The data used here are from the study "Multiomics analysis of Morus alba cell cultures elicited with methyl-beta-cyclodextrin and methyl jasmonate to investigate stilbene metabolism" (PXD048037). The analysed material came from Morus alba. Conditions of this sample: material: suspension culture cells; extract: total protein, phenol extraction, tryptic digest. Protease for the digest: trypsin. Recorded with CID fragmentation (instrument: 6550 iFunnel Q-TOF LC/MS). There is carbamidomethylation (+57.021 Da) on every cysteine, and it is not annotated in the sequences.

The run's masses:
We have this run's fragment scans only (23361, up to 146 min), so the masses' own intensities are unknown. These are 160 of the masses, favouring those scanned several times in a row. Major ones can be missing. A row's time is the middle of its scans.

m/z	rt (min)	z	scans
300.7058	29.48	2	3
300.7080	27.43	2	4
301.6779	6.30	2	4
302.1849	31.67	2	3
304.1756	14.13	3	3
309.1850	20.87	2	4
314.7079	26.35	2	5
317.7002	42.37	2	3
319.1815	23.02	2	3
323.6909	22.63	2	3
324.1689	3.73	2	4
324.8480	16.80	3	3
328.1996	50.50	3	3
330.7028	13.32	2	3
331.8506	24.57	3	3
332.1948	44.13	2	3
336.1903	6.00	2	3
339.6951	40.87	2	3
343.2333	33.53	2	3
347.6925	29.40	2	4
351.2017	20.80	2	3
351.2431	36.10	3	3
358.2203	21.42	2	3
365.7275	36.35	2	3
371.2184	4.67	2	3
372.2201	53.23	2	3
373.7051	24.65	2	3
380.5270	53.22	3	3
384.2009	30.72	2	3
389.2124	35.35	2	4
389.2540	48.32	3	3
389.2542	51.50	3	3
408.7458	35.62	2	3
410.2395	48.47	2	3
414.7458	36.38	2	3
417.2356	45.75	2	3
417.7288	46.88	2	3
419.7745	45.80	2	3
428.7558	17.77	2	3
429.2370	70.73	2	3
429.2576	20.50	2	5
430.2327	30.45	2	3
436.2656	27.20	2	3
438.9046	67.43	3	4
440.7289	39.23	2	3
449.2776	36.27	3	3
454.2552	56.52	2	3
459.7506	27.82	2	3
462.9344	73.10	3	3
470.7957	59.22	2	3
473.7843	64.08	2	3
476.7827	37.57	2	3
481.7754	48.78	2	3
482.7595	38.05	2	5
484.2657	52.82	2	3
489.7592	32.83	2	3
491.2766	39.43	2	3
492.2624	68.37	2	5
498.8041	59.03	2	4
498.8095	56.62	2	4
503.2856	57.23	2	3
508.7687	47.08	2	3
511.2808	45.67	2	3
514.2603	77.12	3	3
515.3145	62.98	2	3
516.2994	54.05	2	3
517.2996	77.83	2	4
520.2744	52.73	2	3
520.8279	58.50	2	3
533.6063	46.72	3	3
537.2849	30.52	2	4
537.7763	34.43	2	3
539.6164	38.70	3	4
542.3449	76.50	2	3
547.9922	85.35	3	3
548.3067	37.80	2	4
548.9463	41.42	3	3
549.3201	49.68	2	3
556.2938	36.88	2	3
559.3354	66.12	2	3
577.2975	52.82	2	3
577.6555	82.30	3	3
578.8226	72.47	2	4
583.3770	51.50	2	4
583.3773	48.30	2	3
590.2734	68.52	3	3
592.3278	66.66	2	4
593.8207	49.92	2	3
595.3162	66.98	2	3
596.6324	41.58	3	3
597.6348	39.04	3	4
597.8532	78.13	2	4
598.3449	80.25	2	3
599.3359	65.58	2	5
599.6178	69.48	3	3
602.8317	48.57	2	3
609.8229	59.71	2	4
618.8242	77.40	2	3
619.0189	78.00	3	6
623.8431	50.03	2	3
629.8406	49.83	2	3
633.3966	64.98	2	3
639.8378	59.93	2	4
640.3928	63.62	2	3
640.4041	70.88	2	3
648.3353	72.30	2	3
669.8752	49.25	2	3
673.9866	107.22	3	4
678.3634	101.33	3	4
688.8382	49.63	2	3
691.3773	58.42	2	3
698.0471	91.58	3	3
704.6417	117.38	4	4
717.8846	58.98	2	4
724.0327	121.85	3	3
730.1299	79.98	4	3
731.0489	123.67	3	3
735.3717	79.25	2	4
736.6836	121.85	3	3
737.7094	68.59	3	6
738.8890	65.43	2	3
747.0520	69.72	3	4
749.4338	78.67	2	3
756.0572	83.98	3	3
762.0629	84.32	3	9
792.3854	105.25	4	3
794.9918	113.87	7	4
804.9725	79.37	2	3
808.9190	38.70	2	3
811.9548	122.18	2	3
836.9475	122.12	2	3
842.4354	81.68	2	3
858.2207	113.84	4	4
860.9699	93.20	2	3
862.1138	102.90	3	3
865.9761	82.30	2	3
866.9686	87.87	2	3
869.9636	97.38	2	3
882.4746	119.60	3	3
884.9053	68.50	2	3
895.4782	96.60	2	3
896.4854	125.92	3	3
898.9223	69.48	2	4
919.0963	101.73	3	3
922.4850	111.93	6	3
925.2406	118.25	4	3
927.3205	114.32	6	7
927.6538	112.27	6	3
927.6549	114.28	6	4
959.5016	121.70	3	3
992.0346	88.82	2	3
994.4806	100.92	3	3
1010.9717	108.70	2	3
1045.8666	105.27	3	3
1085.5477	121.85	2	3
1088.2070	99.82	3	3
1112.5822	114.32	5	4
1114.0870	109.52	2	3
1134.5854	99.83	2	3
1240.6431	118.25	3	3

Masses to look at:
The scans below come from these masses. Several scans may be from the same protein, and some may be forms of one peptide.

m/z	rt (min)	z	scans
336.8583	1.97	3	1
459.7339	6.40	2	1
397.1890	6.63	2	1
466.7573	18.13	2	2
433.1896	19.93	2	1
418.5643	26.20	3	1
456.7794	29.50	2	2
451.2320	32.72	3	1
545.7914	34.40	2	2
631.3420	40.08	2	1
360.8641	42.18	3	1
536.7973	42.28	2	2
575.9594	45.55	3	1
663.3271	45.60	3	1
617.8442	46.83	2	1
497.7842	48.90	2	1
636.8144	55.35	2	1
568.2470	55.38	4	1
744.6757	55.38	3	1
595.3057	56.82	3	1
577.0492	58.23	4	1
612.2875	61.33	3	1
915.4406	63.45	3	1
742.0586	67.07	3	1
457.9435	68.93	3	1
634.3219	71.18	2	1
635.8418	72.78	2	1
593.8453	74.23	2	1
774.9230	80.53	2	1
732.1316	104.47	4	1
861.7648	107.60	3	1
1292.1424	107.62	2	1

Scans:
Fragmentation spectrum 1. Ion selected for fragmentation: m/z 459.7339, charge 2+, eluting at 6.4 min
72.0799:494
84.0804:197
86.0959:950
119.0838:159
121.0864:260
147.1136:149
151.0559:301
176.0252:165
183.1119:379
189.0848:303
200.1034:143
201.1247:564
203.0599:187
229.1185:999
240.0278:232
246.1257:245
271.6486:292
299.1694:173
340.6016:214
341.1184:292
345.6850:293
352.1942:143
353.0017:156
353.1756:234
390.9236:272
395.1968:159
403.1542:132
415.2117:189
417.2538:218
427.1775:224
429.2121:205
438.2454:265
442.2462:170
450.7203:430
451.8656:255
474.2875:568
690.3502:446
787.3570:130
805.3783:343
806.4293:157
Fragment assignments: {"417.2538": "y3", "474.2875": "y4", "690.3502": "y6", "345.6850": "y6++", "805.3783": "y7", "229.1185": "b2", "787.3570": "y7-H2O", "427.1775": "b4-H2O", "201.1247": "a2", "429.2121": "internal EGK(+43.01)A", "86.0959": "L/I immonium"}
Proposed peptide: IDSEGK(+43.01)AR (prob. 85%)

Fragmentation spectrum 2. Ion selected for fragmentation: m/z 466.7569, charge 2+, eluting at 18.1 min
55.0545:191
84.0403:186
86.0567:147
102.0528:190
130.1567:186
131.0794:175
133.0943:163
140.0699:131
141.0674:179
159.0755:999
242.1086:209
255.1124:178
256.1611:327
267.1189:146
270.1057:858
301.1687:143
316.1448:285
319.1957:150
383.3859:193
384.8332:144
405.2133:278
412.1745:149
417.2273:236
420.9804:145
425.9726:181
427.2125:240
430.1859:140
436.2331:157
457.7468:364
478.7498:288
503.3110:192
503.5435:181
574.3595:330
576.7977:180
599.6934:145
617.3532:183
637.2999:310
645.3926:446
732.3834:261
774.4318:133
Fragment assignments: {"319.1957": "y3", "503.3110": "y5", "574.3595": "y6", "645.3926": "y7", "774.4318": "y8", "159.0755": "b2", "430.1859": "b5", "141.0674": "b2-H2O", "270.1057": "b3-H2O", "412.1745": "b5-H2O", "131.0794": "a2", "457.7468": "prec-H2O++", "102.0528": "E immonium"}
Proposed peptide: ASEAAALATK (prob. 99%)

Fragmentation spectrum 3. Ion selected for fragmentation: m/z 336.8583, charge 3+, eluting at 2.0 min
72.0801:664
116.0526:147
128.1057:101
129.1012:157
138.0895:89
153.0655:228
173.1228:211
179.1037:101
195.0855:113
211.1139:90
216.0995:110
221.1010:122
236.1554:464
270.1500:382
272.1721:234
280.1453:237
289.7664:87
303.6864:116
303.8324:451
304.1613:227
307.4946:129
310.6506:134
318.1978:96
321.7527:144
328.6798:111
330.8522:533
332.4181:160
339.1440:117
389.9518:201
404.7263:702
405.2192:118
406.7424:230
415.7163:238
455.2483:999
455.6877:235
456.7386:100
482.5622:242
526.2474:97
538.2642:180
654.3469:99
Fragment assignments: {"272.1721": "y2", "236.1554": "y4++", "404.7263": "y7++", "455.2483": "y8++", "538.2642": "b5", "330.8522": "prec-H2O+++", "72.0801": "V immonium"}
Proposed peptide: VTHAEAKPR (prob. 90%)

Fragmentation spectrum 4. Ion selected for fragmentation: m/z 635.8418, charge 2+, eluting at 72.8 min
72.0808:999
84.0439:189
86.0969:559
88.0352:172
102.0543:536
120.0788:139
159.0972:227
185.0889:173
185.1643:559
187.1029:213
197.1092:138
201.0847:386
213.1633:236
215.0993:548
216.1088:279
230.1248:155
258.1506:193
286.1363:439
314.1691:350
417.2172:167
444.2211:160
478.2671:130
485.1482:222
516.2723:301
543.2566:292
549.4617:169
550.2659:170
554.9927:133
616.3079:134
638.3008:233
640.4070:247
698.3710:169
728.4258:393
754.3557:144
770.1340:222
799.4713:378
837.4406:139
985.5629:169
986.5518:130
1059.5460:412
Fragment assignments: {"728.4258": "y7", "799.4713": "y8", "985.5629": "y9", "215.0993": "b2", "286.1363": "b3", "543.2566": "b5", "754.3557": "b7", "72.0808": "V immonium", "86.0969": "L/I immonium"}
Proposed peptide: DVAWAPNLGSLK (prob. 90%)

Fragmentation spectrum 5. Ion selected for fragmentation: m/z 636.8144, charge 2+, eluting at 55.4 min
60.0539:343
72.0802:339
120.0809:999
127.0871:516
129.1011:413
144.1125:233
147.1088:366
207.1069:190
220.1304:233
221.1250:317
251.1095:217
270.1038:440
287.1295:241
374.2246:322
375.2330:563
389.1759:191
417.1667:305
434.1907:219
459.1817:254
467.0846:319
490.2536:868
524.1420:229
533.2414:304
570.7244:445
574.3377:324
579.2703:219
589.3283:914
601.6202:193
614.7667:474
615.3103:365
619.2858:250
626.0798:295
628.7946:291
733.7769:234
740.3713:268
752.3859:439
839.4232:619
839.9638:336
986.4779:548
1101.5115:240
Fragment assignments: {"375.2330": "y3", "490.2536": "y4", "589.3283": "y5", "752.3859": "y6", "839.4232": "y7", "986.4779": "y8", "1101.5115": "y9", "287.1295": "b2", "434.1907": "b3", "270.1038": "b2-NH3", "417.1667": "b3-NH3", "144.1125": "a1", "72.0802": "V immonium", "120.0809": "F immonium"}
Proposed peptide: K(+43.01)DFSYVDLSR (prob. 85%)

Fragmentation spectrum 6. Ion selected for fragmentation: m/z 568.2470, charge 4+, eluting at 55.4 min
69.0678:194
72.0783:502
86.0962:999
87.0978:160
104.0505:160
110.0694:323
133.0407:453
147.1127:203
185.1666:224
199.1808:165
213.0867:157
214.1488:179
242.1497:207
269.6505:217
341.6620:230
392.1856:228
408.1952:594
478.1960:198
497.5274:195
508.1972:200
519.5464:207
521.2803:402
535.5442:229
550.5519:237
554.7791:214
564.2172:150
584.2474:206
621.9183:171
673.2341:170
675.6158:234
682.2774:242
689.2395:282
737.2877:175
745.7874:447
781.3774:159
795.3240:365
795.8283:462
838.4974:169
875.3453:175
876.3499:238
Fragment assignments: no assignments
Proposed peptide: no peptide assigned

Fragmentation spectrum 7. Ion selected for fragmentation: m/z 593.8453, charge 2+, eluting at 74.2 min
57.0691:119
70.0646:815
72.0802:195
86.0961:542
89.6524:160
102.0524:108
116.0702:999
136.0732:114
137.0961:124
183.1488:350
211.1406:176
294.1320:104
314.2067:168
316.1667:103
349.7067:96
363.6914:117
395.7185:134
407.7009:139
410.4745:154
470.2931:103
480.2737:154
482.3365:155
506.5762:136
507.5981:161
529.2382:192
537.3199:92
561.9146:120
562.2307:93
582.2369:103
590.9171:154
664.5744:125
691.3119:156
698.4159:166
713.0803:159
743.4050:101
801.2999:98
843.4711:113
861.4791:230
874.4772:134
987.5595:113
Fragment assignments: {"116.0702": "y1", "698.4159": "b7", "349.7067": "b7++", "861.4791": "b8", "843.4711": "b8-H2O", "70.0646": "P immonium", "72.0802": "V immonium", "86.0961": "L/I immonium", "136.0732": "Y immonium"}
Proposed peptide: ATGK(+43.01)VVVYPIP (prob. 25%)

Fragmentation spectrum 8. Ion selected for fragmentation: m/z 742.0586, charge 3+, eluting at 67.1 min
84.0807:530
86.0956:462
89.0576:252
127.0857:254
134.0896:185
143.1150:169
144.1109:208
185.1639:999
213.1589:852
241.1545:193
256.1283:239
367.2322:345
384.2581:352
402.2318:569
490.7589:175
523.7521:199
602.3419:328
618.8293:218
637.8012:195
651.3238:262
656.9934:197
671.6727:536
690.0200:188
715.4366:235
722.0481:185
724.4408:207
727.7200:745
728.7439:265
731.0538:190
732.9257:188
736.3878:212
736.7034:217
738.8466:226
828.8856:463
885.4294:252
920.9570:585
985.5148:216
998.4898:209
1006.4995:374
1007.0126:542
Fragment assignments: {"402.2318": "y4", "602.3419": "y6", "715.4366": "y7", "828.8856": "y15++", "885.4294": "y16++", "920.9570": "y17++", "1006.4995": "y18++", "213.1589": "b2", "384.2581": "b3", "367.2322": "b3-NH3", "185.1639": "a2", "736.3878": "prec-NH3+++", "256.1283": "internal PSA", "84.0807": "K-NH3 immonium", "86.0956": "L/I immonium"}
Proposed peptide: LVK(+43.01)ALCADHNVNMLTVPSAK (prob. 40%)

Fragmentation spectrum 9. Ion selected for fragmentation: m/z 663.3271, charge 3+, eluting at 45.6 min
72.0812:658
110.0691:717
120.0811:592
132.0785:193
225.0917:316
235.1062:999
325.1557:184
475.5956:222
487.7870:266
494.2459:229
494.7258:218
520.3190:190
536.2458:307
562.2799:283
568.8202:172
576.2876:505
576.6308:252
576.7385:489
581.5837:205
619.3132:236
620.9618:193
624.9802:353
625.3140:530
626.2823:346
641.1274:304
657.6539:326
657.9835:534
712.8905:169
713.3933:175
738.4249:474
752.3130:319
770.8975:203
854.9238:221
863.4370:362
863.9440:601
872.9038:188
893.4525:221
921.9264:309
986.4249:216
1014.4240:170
Fragment assignments: {"738.4249": "y6", "712.8905": "y12++", "863.4370": "y15++", "624.9802": "y16+++", "1014.4240": "b9", "854.9238": "y15-NH3++", "235.1062": "a2", "986.4249": "a9", "657.6539": "prec-NH3+++", "72.0812": "V immonium", "110.0691": "H immonium", "120.0811": "F immonium", "625.3140": "y16+++ 13C", "657.9835": "prec-NH3+++ 13C", "713.3933": "y12++ 13C", "863.9440": "y15++ 13C"}
Proposed peptide: DFGEDHEALHVVQQHVK (prob. 90%)

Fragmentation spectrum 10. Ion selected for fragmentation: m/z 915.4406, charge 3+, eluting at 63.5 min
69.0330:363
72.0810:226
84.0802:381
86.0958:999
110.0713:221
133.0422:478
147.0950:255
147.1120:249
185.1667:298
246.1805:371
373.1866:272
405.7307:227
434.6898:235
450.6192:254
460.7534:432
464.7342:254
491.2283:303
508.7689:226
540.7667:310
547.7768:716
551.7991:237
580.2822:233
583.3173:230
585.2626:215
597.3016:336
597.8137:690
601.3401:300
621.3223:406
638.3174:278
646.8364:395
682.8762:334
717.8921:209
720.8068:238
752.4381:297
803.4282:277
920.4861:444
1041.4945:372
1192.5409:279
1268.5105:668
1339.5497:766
Fragment assignments: no assignments
Proposed peptide: unknown

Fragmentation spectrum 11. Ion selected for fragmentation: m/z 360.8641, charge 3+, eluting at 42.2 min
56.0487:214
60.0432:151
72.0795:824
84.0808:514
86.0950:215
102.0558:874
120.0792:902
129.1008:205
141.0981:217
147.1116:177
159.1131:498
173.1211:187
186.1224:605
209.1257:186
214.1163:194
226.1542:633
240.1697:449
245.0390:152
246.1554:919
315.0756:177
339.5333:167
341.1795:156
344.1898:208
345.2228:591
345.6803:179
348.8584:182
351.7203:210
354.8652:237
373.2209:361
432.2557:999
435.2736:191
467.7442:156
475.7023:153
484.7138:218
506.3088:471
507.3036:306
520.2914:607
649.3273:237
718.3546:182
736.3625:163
Fragment assignments: {"345.2228": "y3", "432.2557": "y4", "649.3273": "b5", "736.3625": "b6", "467.7442": "y8-H2O++", "718.3546": "b6-H2O", "60.0432": "S immonium", "84.0808": "K-NH3 immonium", "86.0950": "L/I immonium", "102.0558": "E immonium"}
Proposed peptide: KDIYESGLR (prob. 65%)

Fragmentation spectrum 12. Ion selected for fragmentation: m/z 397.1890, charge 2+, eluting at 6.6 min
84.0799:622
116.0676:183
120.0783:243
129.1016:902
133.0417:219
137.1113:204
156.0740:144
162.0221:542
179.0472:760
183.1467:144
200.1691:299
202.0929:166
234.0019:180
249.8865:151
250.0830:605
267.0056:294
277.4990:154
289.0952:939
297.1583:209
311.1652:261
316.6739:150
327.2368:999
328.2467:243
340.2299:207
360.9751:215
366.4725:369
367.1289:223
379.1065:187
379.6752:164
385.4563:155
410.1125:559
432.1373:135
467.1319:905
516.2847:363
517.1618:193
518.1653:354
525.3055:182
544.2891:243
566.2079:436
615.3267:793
Fragment assignments: {"179.0472": "y1", "250.0830": "y2", "410.1125": "y3", "467.1319": "y4", "566.2079": "y5", "327.2368": "b3", "544.2891": "b5", "615.3267": "b6", "289.0952": "internal GCA", "84.0799": "K-NH3 immonium", "133.0417": "C(cam) immonium"}
Proposed peptide: KVVGCAC (prob. 95%)

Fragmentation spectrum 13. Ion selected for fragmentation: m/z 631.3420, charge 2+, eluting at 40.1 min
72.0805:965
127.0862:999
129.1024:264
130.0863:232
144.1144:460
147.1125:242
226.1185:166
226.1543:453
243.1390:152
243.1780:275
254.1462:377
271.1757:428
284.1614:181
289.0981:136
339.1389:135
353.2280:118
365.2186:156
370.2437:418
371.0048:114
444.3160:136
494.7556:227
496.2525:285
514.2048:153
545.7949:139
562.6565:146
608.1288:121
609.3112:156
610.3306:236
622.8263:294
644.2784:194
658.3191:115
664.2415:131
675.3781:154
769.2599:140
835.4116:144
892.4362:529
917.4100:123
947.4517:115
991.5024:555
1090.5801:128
Fragment assignments: {"147.1125": "y1", "444.3160": "y4", "675.3781": "y6", "835.4116": "y7", "892.4362": "y8", "991.5024": "y9", "496.2525": "y9++", "1090.5801": "y10", "545.7949": "y10++", "271.1757": "b2", "370.2437": "b3", "129.1024": "y1-H2O", "130.0863": "y1-NH3", "254.1462": "b2-NH3", "144.1144": "a1", "243.1780": "a2", "622.8263": "prec-NH3++", "289.0981": "internal GCA", "72.0805": "V immonium"}
Proposed peptide: K(+43.01)VVGCACVVVK (prob. 90%)

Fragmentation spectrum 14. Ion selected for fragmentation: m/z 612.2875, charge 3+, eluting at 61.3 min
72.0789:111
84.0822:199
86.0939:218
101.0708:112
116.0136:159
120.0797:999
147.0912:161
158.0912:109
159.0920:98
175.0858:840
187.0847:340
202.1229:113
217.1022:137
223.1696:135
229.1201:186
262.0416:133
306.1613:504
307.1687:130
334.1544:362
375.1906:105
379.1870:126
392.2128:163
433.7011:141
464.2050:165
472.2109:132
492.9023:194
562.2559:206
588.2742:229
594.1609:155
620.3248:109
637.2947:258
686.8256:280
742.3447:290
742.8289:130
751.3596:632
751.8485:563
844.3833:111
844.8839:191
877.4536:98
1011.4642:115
Fragment assignments: {"392.2128": "y4", "620.3248": "y6", "637.2947": "y12++", "686.8256": "y13++", "751.3596": "y14++", "844.3833": "y15++", "334.1544": "b2", "562.2559": "b4", "844.8839": "b15++", "375.1906": "y4-NH3", "742.3447": "y14-H2O++", "742.8289": "y14-NH3++", "306.1613": "a2", "229.1201": "internal EV", "72.0789": "V immonium", "86.0939": "L/I immonium", "120.0797": "F immonium", "159.0920": "W immonium"}
Proposed peptide: FWEVVCAEHGIDSTGK (prob. 90%)

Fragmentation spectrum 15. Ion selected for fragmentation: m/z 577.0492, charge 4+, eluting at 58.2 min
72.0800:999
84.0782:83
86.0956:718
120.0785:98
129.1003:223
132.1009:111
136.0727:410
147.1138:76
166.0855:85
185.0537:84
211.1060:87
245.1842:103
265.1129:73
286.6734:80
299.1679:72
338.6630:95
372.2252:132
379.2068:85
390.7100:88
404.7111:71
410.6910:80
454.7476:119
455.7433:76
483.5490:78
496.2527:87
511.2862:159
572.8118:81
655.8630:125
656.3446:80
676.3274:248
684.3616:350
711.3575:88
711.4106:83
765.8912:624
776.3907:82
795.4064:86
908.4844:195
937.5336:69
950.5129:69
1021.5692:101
Fragment assignments: {"147.1138": "y1", "372.2252": "y3", "711.4106": "y6", "655.8630": "y11++", "684.3616": "y12++", "765.8912": "y13++", "676.3274": "b6", "338.6630": "b6++", "299.1679": "y5-NH3++", "950.5129": "y8-H2O", "72.0800": "V immonium", "86.0956": "L/I immonium", "120.0785": "F immonium", "136.0727": "Y immonium"}
Proposed peptide: FKVGDEVYGDINEKPLEPQK (prob. 90%)

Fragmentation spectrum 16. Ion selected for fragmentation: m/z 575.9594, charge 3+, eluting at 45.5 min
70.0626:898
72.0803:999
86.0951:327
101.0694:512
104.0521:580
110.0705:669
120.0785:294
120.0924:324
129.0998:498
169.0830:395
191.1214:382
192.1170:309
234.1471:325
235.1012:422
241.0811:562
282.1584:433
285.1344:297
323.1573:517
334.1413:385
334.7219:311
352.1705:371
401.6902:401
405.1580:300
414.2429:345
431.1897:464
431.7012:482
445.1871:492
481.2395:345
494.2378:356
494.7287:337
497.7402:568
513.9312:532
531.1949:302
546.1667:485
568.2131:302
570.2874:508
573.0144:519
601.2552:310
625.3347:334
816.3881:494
Fragment assignments: {"445.1871": "b8++", "494.7287": "b9++", "570.2874": "prec-NH3+++", "72.0803": "V immonium", "86.0951": "L/I immonium", "101.0694": "Q immonium", "110.0705": "H immonium"}
Proposed peptide: GEDHEALHVVQQHVK (prob. 30%)

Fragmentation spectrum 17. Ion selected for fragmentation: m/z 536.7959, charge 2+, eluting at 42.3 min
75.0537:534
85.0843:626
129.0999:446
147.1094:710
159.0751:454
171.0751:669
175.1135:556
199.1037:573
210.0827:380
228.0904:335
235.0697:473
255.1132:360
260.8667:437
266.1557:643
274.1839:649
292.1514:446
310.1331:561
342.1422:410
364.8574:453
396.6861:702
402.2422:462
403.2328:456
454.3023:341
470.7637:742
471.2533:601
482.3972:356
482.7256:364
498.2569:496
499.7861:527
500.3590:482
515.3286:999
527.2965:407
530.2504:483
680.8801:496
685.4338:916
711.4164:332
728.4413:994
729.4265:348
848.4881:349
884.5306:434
Fragment assignments: {"274.1839": "y2", "402.2422": "y3", "515.3286": "y4", "685.4338": "y6", "470.7637": "y9-H2O++", "471.2533": "y9-NH3++", "255.1132": "b4-H2O", "454.3023": "internal ILQV"}
Proposed peptide: GGSADGILQVR (prob. 90%)

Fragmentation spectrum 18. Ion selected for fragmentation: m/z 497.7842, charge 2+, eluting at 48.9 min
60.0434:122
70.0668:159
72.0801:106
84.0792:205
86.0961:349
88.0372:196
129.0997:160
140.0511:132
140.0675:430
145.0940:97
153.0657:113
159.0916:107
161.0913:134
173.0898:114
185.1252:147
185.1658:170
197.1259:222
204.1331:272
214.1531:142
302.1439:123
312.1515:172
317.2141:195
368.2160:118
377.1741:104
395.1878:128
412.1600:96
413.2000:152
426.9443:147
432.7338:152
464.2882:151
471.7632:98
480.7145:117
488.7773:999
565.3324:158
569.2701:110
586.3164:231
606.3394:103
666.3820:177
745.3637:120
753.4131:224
Fragment assignments: {"204.1331": "y2", "317.2141": "y3", "464.2882": "y4", "565.3324": "y5", "666.3820": "y6", "753.4131": "y7", "312.1515": "b3-NH3", "413.2000": "b4-NH3", "214.1531": "a2", "488.7773": "prec-H2O++", "60.0434": "S immonium", "84.0792": "K-NH3 immonium", "86.0961": "L/I immonium"}
Proposed peptide: QLSTTFLGK (prob. 99%)

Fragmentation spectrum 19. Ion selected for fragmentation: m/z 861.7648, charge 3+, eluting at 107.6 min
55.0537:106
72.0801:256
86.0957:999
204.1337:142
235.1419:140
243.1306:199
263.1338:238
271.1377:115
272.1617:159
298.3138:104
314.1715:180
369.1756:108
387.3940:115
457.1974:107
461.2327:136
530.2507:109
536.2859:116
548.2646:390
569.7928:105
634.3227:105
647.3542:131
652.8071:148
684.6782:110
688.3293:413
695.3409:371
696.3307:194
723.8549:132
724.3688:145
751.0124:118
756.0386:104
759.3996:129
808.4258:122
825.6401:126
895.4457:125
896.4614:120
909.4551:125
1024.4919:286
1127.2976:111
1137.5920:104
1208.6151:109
Fragment assignments: {"204.1337": "y2", "461.2327": "y4", "548.2646": "y5", "695.3409": "y6", "808.4258": "y7", "895.4457": "y8", "1024.4919": "y9", "1137.5920": "y10", "1208.6151": "y11", "263.1338": "b2", "530.2507": "y5-H2O", "235.1419": "a2", "271.1377": "internal VGN", "314.1715": "internal ALE", "72.0801": "V immonium", "86.0957": "L/I immonium"}
Proposed peptide: VYVGNLSWGVDNAALESLFSEQGK (prob. 90%)

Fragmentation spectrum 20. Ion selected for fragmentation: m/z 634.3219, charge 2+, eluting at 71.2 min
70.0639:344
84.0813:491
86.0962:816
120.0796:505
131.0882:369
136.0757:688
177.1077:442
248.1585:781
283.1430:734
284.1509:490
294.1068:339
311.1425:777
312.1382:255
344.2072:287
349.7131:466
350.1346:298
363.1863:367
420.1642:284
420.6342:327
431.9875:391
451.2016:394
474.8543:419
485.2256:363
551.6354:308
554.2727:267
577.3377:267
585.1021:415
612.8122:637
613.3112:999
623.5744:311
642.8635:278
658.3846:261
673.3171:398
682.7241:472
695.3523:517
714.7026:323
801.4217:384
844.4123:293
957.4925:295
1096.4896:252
Fragment assignments: {"248.1585": "y2", "363.1863": "y3", "673.3171": "y5", "844.4123": "y6", "957.4925": "y7", "311.1425": "b2", "283.1430": "a2", "84.0813": "K-NH3 immonium", "86.0962": "L/I immonium", "120.0796": "F immonium", "136.0757": "Y immonium"}
Proposed peptide: YFLK(+43.01)FYDTK (prob. 90%)

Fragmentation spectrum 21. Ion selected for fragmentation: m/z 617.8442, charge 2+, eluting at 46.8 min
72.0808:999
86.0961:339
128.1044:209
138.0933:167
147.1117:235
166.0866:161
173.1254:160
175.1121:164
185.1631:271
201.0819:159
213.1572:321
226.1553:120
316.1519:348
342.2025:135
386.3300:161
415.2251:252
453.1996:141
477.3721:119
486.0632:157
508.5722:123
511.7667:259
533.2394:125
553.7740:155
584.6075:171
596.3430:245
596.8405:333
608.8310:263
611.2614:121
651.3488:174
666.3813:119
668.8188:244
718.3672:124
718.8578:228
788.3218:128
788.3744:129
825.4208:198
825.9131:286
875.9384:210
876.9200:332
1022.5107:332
Fragment assignments: no assignments
Proposed peptide: unknown

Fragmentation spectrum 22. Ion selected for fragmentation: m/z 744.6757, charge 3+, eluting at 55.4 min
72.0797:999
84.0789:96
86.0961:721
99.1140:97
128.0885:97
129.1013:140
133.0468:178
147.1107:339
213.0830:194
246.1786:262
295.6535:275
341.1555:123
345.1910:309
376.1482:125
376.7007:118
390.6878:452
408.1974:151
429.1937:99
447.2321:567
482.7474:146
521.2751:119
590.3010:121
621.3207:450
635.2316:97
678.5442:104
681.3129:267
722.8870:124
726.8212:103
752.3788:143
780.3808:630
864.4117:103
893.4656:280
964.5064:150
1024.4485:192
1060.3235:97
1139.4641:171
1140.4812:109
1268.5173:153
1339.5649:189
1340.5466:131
Fragment assignments: {"147.1107": "y1", "246.1786": "y2", "621.3207": "y5", "864.4117": "y7", "1024.4485": "y8", "1139.4641": "y9", "1268.5173": "y10", "1339.5649": "y11", "726.8212": "y12++", "408.1974": "b4", "521.2751": "b5", "681.3129": "b6", "341.1555": "b6++", "780.3808": "b7", "390.6878": "b7++", "893.4656": "b8", "447.2321": "b8++", "964.5064": "b9", "482.7474": "b9++", "129.1013": "y1-H2O", "376.1482": "internal PDY", "429.1937": "internal LAED", "72.0797": "V immonium", "86.0961": "L/I immonium"}
Proposed peptide: HAAQLCVLAEDCDQPDYVK (prob. 99%)

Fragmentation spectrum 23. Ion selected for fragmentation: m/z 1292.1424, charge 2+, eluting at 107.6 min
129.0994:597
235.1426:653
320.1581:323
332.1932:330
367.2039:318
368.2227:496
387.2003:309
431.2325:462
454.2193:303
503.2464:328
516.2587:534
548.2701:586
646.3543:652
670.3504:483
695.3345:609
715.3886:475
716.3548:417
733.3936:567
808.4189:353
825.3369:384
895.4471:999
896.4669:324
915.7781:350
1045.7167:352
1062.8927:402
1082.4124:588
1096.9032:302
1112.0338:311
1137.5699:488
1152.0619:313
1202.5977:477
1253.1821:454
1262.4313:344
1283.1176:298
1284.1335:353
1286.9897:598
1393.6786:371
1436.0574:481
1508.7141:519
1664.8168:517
Same neutral mass as scan 19, at another charge and at about the same time. The peaks in common include that scan's y5, y6, y7, y8 and y10.
Fragment assignments: {"332.1932": "y3", "548.2701": "y5", "695.3345": "y6", "808.4189": "y7", "895.4471": "y8", "1137.5699": "y10", "1393.6786": "y13", "1508.7141": "y14", "1664.8168": "y16", "646.3543": "b6", "733.3936": "b7", "1152.0619": "y22-H2O++", "715.3886": "b7-H2O", "716.3548": "b7-NH3", "235.1426": "a2", "1283.1176": "prec-H2O++", "320.1581": "internal YVG", "387.2003": "internal LSW"}
Proposed peptide: VYVGNLSWGVDNAALESLFSEQGK (prob. 90%)

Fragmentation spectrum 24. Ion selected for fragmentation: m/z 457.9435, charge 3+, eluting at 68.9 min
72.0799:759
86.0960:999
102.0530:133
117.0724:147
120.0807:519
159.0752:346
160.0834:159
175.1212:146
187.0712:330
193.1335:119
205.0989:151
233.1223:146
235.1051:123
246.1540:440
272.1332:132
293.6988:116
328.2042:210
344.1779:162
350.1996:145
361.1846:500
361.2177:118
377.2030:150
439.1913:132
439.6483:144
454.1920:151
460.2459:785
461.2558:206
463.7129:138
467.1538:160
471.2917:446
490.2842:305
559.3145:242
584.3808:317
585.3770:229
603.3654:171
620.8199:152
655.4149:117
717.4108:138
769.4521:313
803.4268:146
Fragment assignments: {"377.2030": "y3", "490.2842": "y4", "603.3654": "y5", "717.4108": "y6", "471.2917": "b5", "584.3808": "b6", "655.4149": "b7", "328.2042": "b7++", "769.4521": "b8", "350.1996": "y6-H2O++", "344.1779": "internal LET", "86.0960": "L/I immonium", "102.0530": "E immonium"}
Proposed peptide: KLSAAIANILETK (prob. 99%)

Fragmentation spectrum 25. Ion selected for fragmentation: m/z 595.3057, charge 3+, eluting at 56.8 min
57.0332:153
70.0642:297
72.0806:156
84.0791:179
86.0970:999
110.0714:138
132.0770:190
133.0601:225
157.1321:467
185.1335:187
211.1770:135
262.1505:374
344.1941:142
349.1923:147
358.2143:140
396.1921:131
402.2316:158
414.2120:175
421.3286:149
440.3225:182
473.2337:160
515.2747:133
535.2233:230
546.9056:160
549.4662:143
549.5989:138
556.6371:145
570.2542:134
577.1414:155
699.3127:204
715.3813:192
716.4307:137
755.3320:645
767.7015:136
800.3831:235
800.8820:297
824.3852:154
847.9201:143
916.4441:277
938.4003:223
Fragment assignments: no assignments
Proposed peptide: unidentified

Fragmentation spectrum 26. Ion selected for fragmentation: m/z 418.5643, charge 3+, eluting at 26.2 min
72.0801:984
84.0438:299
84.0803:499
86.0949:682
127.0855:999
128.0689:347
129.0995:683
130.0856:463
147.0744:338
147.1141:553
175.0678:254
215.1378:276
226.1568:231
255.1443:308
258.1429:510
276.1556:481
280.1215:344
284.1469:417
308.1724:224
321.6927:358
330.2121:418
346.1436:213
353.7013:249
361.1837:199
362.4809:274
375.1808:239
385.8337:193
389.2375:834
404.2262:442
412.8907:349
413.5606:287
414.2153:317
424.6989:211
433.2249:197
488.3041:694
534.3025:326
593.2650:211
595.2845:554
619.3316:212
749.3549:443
Fragment assignments: {"147.1141": "y1", "276.1556": "y2", "389.2375": "y3", "488.3041": "y4", "330.2121": "y5++", "308.1724": "b3", "595.2845": "b6", "433.2249": "b8++", "130.0856": "y1-NH3", "258.1429": "y2-H2O", "321.6927": "y5-NH3++", "749.3549": "b7-NH3", "375.1808": "b7-NH3++", "412.8907": "prec-NH3+++", "72.0801": "V immonium", "84.0438": "E-H2O immonium", "84.0803": "K-NH3 immonium", "86.0949": "L/I immonium"}
Proposed peptide: GLHESAK(+43.01)VIEK (prob. 90%)

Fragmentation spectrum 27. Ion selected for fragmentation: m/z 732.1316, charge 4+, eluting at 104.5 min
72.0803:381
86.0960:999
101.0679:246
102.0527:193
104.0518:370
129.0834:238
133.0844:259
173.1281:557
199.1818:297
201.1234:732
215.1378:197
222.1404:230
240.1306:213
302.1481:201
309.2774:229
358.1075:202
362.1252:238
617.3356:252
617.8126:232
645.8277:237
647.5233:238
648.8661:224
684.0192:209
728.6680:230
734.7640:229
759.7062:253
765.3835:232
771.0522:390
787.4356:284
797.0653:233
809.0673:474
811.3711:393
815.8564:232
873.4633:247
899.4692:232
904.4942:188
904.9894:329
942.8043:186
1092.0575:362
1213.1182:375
Fragment assignments: {"873.4633": "y8", "904.4942": "y16++", "771.0522": "y20+++", "942.8043": "y25+++", "201.1234": "b2", "240.1306": "b3-H2O", "173.1281": "a2", "72.0803": "V immonium", "86.0960": "L/I immonium", "104.0518": "M immonium", "904.9894": "y16++ 13C"}
Proposed peptide: VTGMLLEMDQTEVLHLIESPDALKDK (prob. 60%)

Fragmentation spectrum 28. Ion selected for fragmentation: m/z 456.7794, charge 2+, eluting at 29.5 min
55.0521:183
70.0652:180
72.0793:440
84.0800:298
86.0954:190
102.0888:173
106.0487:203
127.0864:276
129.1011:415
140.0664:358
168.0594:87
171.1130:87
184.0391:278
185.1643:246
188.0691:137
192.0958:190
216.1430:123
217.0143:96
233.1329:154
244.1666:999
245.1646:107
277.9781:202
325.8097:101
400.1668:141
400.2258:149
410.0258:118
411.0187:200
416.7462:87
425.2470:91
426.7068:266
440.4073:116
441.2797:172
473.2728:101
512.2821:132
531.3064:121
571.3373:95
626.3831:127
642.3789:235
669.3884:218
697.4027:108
Fragment assignments: {"244.1666": "y2", "571.3373": "y5", "642.3789": "y6", "441.2797": "b4", "669.3884": "b6", "129.1011": "y1-H2O", "70.0652": "P immonium", "72.0793": "V immonium", "84.0800": "K-NH3 immonium", "86.0954": "L/I immonium"}
Proposed peptide: (+43.01)-VKAVIDPK (prob. 65%); else VK(+43.01)AVIDPK (prob. 20%)
Too few site-determining ions to place the modification firmly.

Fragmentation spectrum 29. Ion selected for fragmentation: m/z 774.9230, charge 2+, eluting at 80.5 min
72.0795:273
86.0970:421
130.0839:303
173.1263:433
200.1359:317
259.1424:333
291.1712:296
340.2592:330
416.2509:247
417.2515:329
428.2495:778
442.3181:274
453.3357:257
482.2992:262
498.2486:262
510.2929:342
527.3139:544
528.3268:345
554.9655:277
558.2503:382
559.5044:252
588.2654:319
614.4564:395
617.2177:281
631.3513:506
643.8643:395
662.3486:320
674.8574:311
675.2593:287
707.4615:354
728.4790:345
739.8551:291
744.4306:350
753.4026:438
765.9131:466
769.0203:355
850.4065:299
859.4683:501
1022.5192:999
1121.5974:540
Fragment assignments: {"631.3513": "y6", "744.4306": "y7", "859.4683": "y8", "1022.5192": "y9", "1121.5974": "y10", "674.8574": "y12++", "428.2495": "b4", "527.3139": "b5", "510.2929": "b5-NH3", "173.1263": "a2", "765.9131": "prec-H2O++", "72.0795": "V immonium", "86.0970": "L/I immonium"}
Proposed peptide: VTLNVYDLSQGLAR (prob. 90%)

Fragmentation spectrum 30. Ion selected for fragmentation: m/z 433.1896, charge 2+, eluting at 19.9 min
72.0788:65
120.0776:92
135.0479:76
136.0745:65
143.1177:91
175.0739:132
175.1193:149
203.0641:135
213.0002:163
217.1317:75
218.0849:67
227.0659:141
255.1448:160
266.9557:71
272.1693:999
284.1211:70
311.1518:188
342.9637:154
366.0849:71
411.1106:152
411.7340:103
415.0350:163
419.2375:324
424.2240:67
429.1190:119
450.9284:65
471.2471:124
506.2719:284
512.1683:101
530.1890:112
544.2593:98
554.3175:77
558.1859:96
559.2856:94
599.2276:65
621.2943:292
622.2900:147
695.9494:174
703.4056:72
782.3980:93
Fragment assignments: {"175.1193": "y1", "272.1693": "y2", "419.2375": "y3", "506.2719": "y4", "621.2943": "y5", "311.1518": "y5++", "255.1448": "y2-NH3", "227.0659": "b2-H2O", "429.1190": "b4-H2O", "203.0641": "internal DS", "120.0776": "F immonium"}
Proposed peptide: EDDSFPR (prob. 99%)

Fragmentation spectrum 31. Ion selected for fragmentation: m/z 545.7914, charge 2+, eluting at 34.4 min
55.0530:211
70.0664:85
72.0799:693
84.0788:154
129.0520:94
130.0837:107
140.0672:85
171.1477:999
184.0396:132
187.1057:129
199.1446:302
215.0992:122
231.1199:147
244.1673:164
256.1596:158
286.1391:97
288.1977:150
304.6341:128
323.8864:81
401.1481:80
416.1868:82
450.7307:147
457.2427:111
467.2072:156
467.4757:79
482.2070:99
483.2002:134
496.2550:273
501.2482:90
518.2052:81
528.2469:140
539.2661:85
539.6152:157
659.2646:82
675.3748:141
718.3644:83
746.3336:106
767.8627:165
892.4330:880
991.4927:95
Against scan 13, the neutral mass is about 171.10 Da lighter. The peaks in common include scan 13's y6, y8, y9 and y9++. Moved by the same mass: scan 13's b3 to 199.1446 (b2 here).
Fragment assignments: {"675.3748": "y6", "892.4330": "y8", "991.4927": "y9", "496.2550": "y9++", "199.1446": "b2", "746.3336": "b7", "130.0837": "y1-NH3", "171.1477": "a2", "72.0799": "V immonium"}
Proposed peptide: VVGCACVVVK (prob. 90%)

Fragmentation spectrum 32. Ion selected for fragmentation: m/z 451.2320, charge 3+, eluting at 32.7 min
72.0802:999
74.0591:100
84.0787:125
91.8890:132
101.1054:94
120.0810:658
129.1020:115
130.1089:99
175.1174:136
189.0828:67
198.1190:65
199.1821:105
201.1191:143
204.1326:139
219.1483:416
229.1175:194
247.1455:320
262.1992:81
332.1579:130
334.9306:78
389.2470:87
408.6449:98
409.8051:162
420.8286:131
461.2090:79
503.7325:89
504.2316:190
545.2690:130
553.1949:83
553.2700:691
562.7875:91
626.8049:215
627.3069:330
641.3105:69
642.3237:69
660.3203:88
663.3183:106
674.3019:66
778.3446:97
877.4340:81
Fragment assignments: {"74.0591": "y1++", "204.1326": "y2", "663.3183": "y6", "778.3446": "y7", "877.4340": "y8", "503.7325": "y9++", "553.2700": "y10++", "626.8049": "y11++", "247.1455": "b2", "129.1020": "y1-H2O", "219.1483": "a2", "229.1175": "internal VE", "72.0802": "V immonium", "84.0787": "K-NH3 immonium", "101.1054": "K immonium", "120.0810": "F immonium", "627.3069": "y11++ 13C"}
Proposed peptide: VFVEVDTDKDGK (prob. 99%)

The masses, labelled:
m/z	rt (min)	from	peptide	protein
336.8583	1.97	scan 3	VTHAEAKPR	29 kDa ribonucleoprotein B (W9S7Q1)
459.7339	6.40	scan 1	IDSEGK(+43.01)AR	40S ribosomal protein S12 (W9R0I8)
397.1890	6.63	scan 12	KVVGCAC	40S ribosomal protein S12 (W9R0I8)
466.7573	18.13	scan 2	ASEAAALATK	PPPDE domain-containing protein (W9S355)
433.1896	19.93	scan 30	EDDSFPR	29 kDa ribonucleoprotein B (W9S7Q1)
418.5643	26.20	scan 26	GLHESAK(+43.01)VIEK	40S ribosomal protein S12 (W9R0I8)
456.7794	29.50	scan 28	(+43.01)-VKAVIDPK (site uncertain)	Quinone oxidoreductase-like protein (W9SPT9)
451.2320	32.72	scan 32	VFVEVDTDKDGK	Actin cytoskeleton-regulatory complex protein PAN1 (W9QLD4)
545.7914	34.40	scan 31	VVGCACVVVK	40S ribosomal protein S12 (W9R0I8)
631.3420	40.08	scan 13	K(+43.01)VVGCACVVVK	40S ribosomal protein S12 (W9R0I8)
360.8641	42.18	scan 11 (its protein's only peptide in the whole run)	KDIYESGLR (uncertain)	Cellulose synthase-like protein G2 (W9RI72), if the peptide is right (rests on one peptide)
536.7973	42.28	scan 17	GGSADGILQVR	a variant or close relative of Actin cytoskeleton-regulatory complex protein PAN1 (W9QLD4)
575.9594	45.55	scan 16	GEDHEALHVVQQHVK (only a guess)	40S ribosomal protein S12 (W9R0I8), if the peptide is right
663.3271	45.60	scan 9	DFGEDHEALHVVQQHVK	40S ribosomal protein S12 (W9R0I8)
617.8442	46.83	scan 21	unknown	-
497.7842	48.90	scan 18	QLSTTFLGK	PPPDE domain-containing protein (W9S355)
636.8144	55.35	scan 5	K(+43.01)DFSYVDLSR	Polygalacturonase inhibitor (W9SID6)
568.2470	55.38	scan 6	unknown	-
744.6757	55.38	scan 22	HAAQLCVLAEDCDQPDYVK	40S ribosomal protein S12 (W9R0I8)
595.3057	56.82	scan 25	unknown	-
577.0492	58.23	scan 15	FKVGDEVYGDINEKPLEPQK	Quinone oxidoreductase-like protein (W9SPT9)
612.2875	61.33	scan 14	FWEVVCAEHGIDSTGK	Tubulin beta chain (W9RGU1)
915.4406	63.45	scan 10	unknown	-
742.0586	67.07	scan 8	LVK(+43.01)ALCADHNVNMLTVPSAK (only a guess)	40S ribosomal protein S12 (W9R0I8), if the peptide is right
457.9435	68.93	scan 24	KLSAAIANILETK	Macrophage migration inhibitory factor-like protein (W9RBD8)
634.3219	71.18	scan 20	YFLK(+43.01)FYDTK	Macrophage migration inhibitory factor-like protein (W9RBD8)
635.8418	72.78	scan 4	DVAWAPNLGSLK	Protein SEC13-like protein (W9R6B1)
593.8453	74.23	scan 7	ATGK(+43.01)VVVYPIP (only a guess)	Quinone oxidoreductase-like protein (W9SPT9), if the peptide is right
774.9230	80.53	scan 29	VTLNVYDLSQGLAR	PPPDE domain-containing protein (W9S355)
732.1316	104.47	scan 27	VTGMLLEMDQTEVLHLIESPDALKDK (uncertain)	Polyadenylate-binding protein (W9QI86), if the peptide is right
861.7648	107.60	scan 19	VYVGNLSWGVDNAALESLFSEQGK	29 kDa ribonucleoprotein B (W9S7Q1)
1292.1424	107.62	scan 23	VYVGNLSWGVDNAALESLFSEQGK	29 kDa ribonucleoprotein B (W9S7Q1)

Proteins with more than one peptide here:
- Scans 1, 9, 12, 13, 22, 26 and 31: 7 peptides of 40S ribosomal protein S12 (L484_013506, W9R0I8, Morus notabilis). These scans cover residues 44-73 and 104-139 of its 141 residues. Scans 8 and 16 may belong here too.
- Scans 2, 18 and 29: 3 peptides of PPPDE domain-containing protein (L484_015213, W9S355, Morus notabilis). These scans cover residues 8-30 and 251-260 of its 276 residues.
- Scans 3, 19, 23 and 30: 3 peptides of 29 kDa ribonucleoprotein B (L484_024380, W9S7Q1, Morus notabilis). These scans cover residues 184-190, 214-237 and 285-293 of its 296 residues.
- Scans 15 and 28: 2 peptides of Quinone oxidoreductase-like protein (L484_020498, W9SPT9, Morus notabilis). These scans cover residues 89-108 and 281-288 of its 318 residues. Scan 7 may belong here too.
- Scans 17 and 32: 2 peptides of Actin cytoskeleton-regulatory complex protein PAN1 (L484_013717, W9QLD4, Morus notabilis) or of its close relatives.
- Scans 20 and 24: 2 peptides of Macrophage migration inhibitory factor-like protein (L484_009492, W9RBD8, Morus notabilis). These scans cover residues 37-49 and 57-65 of its 82 residues.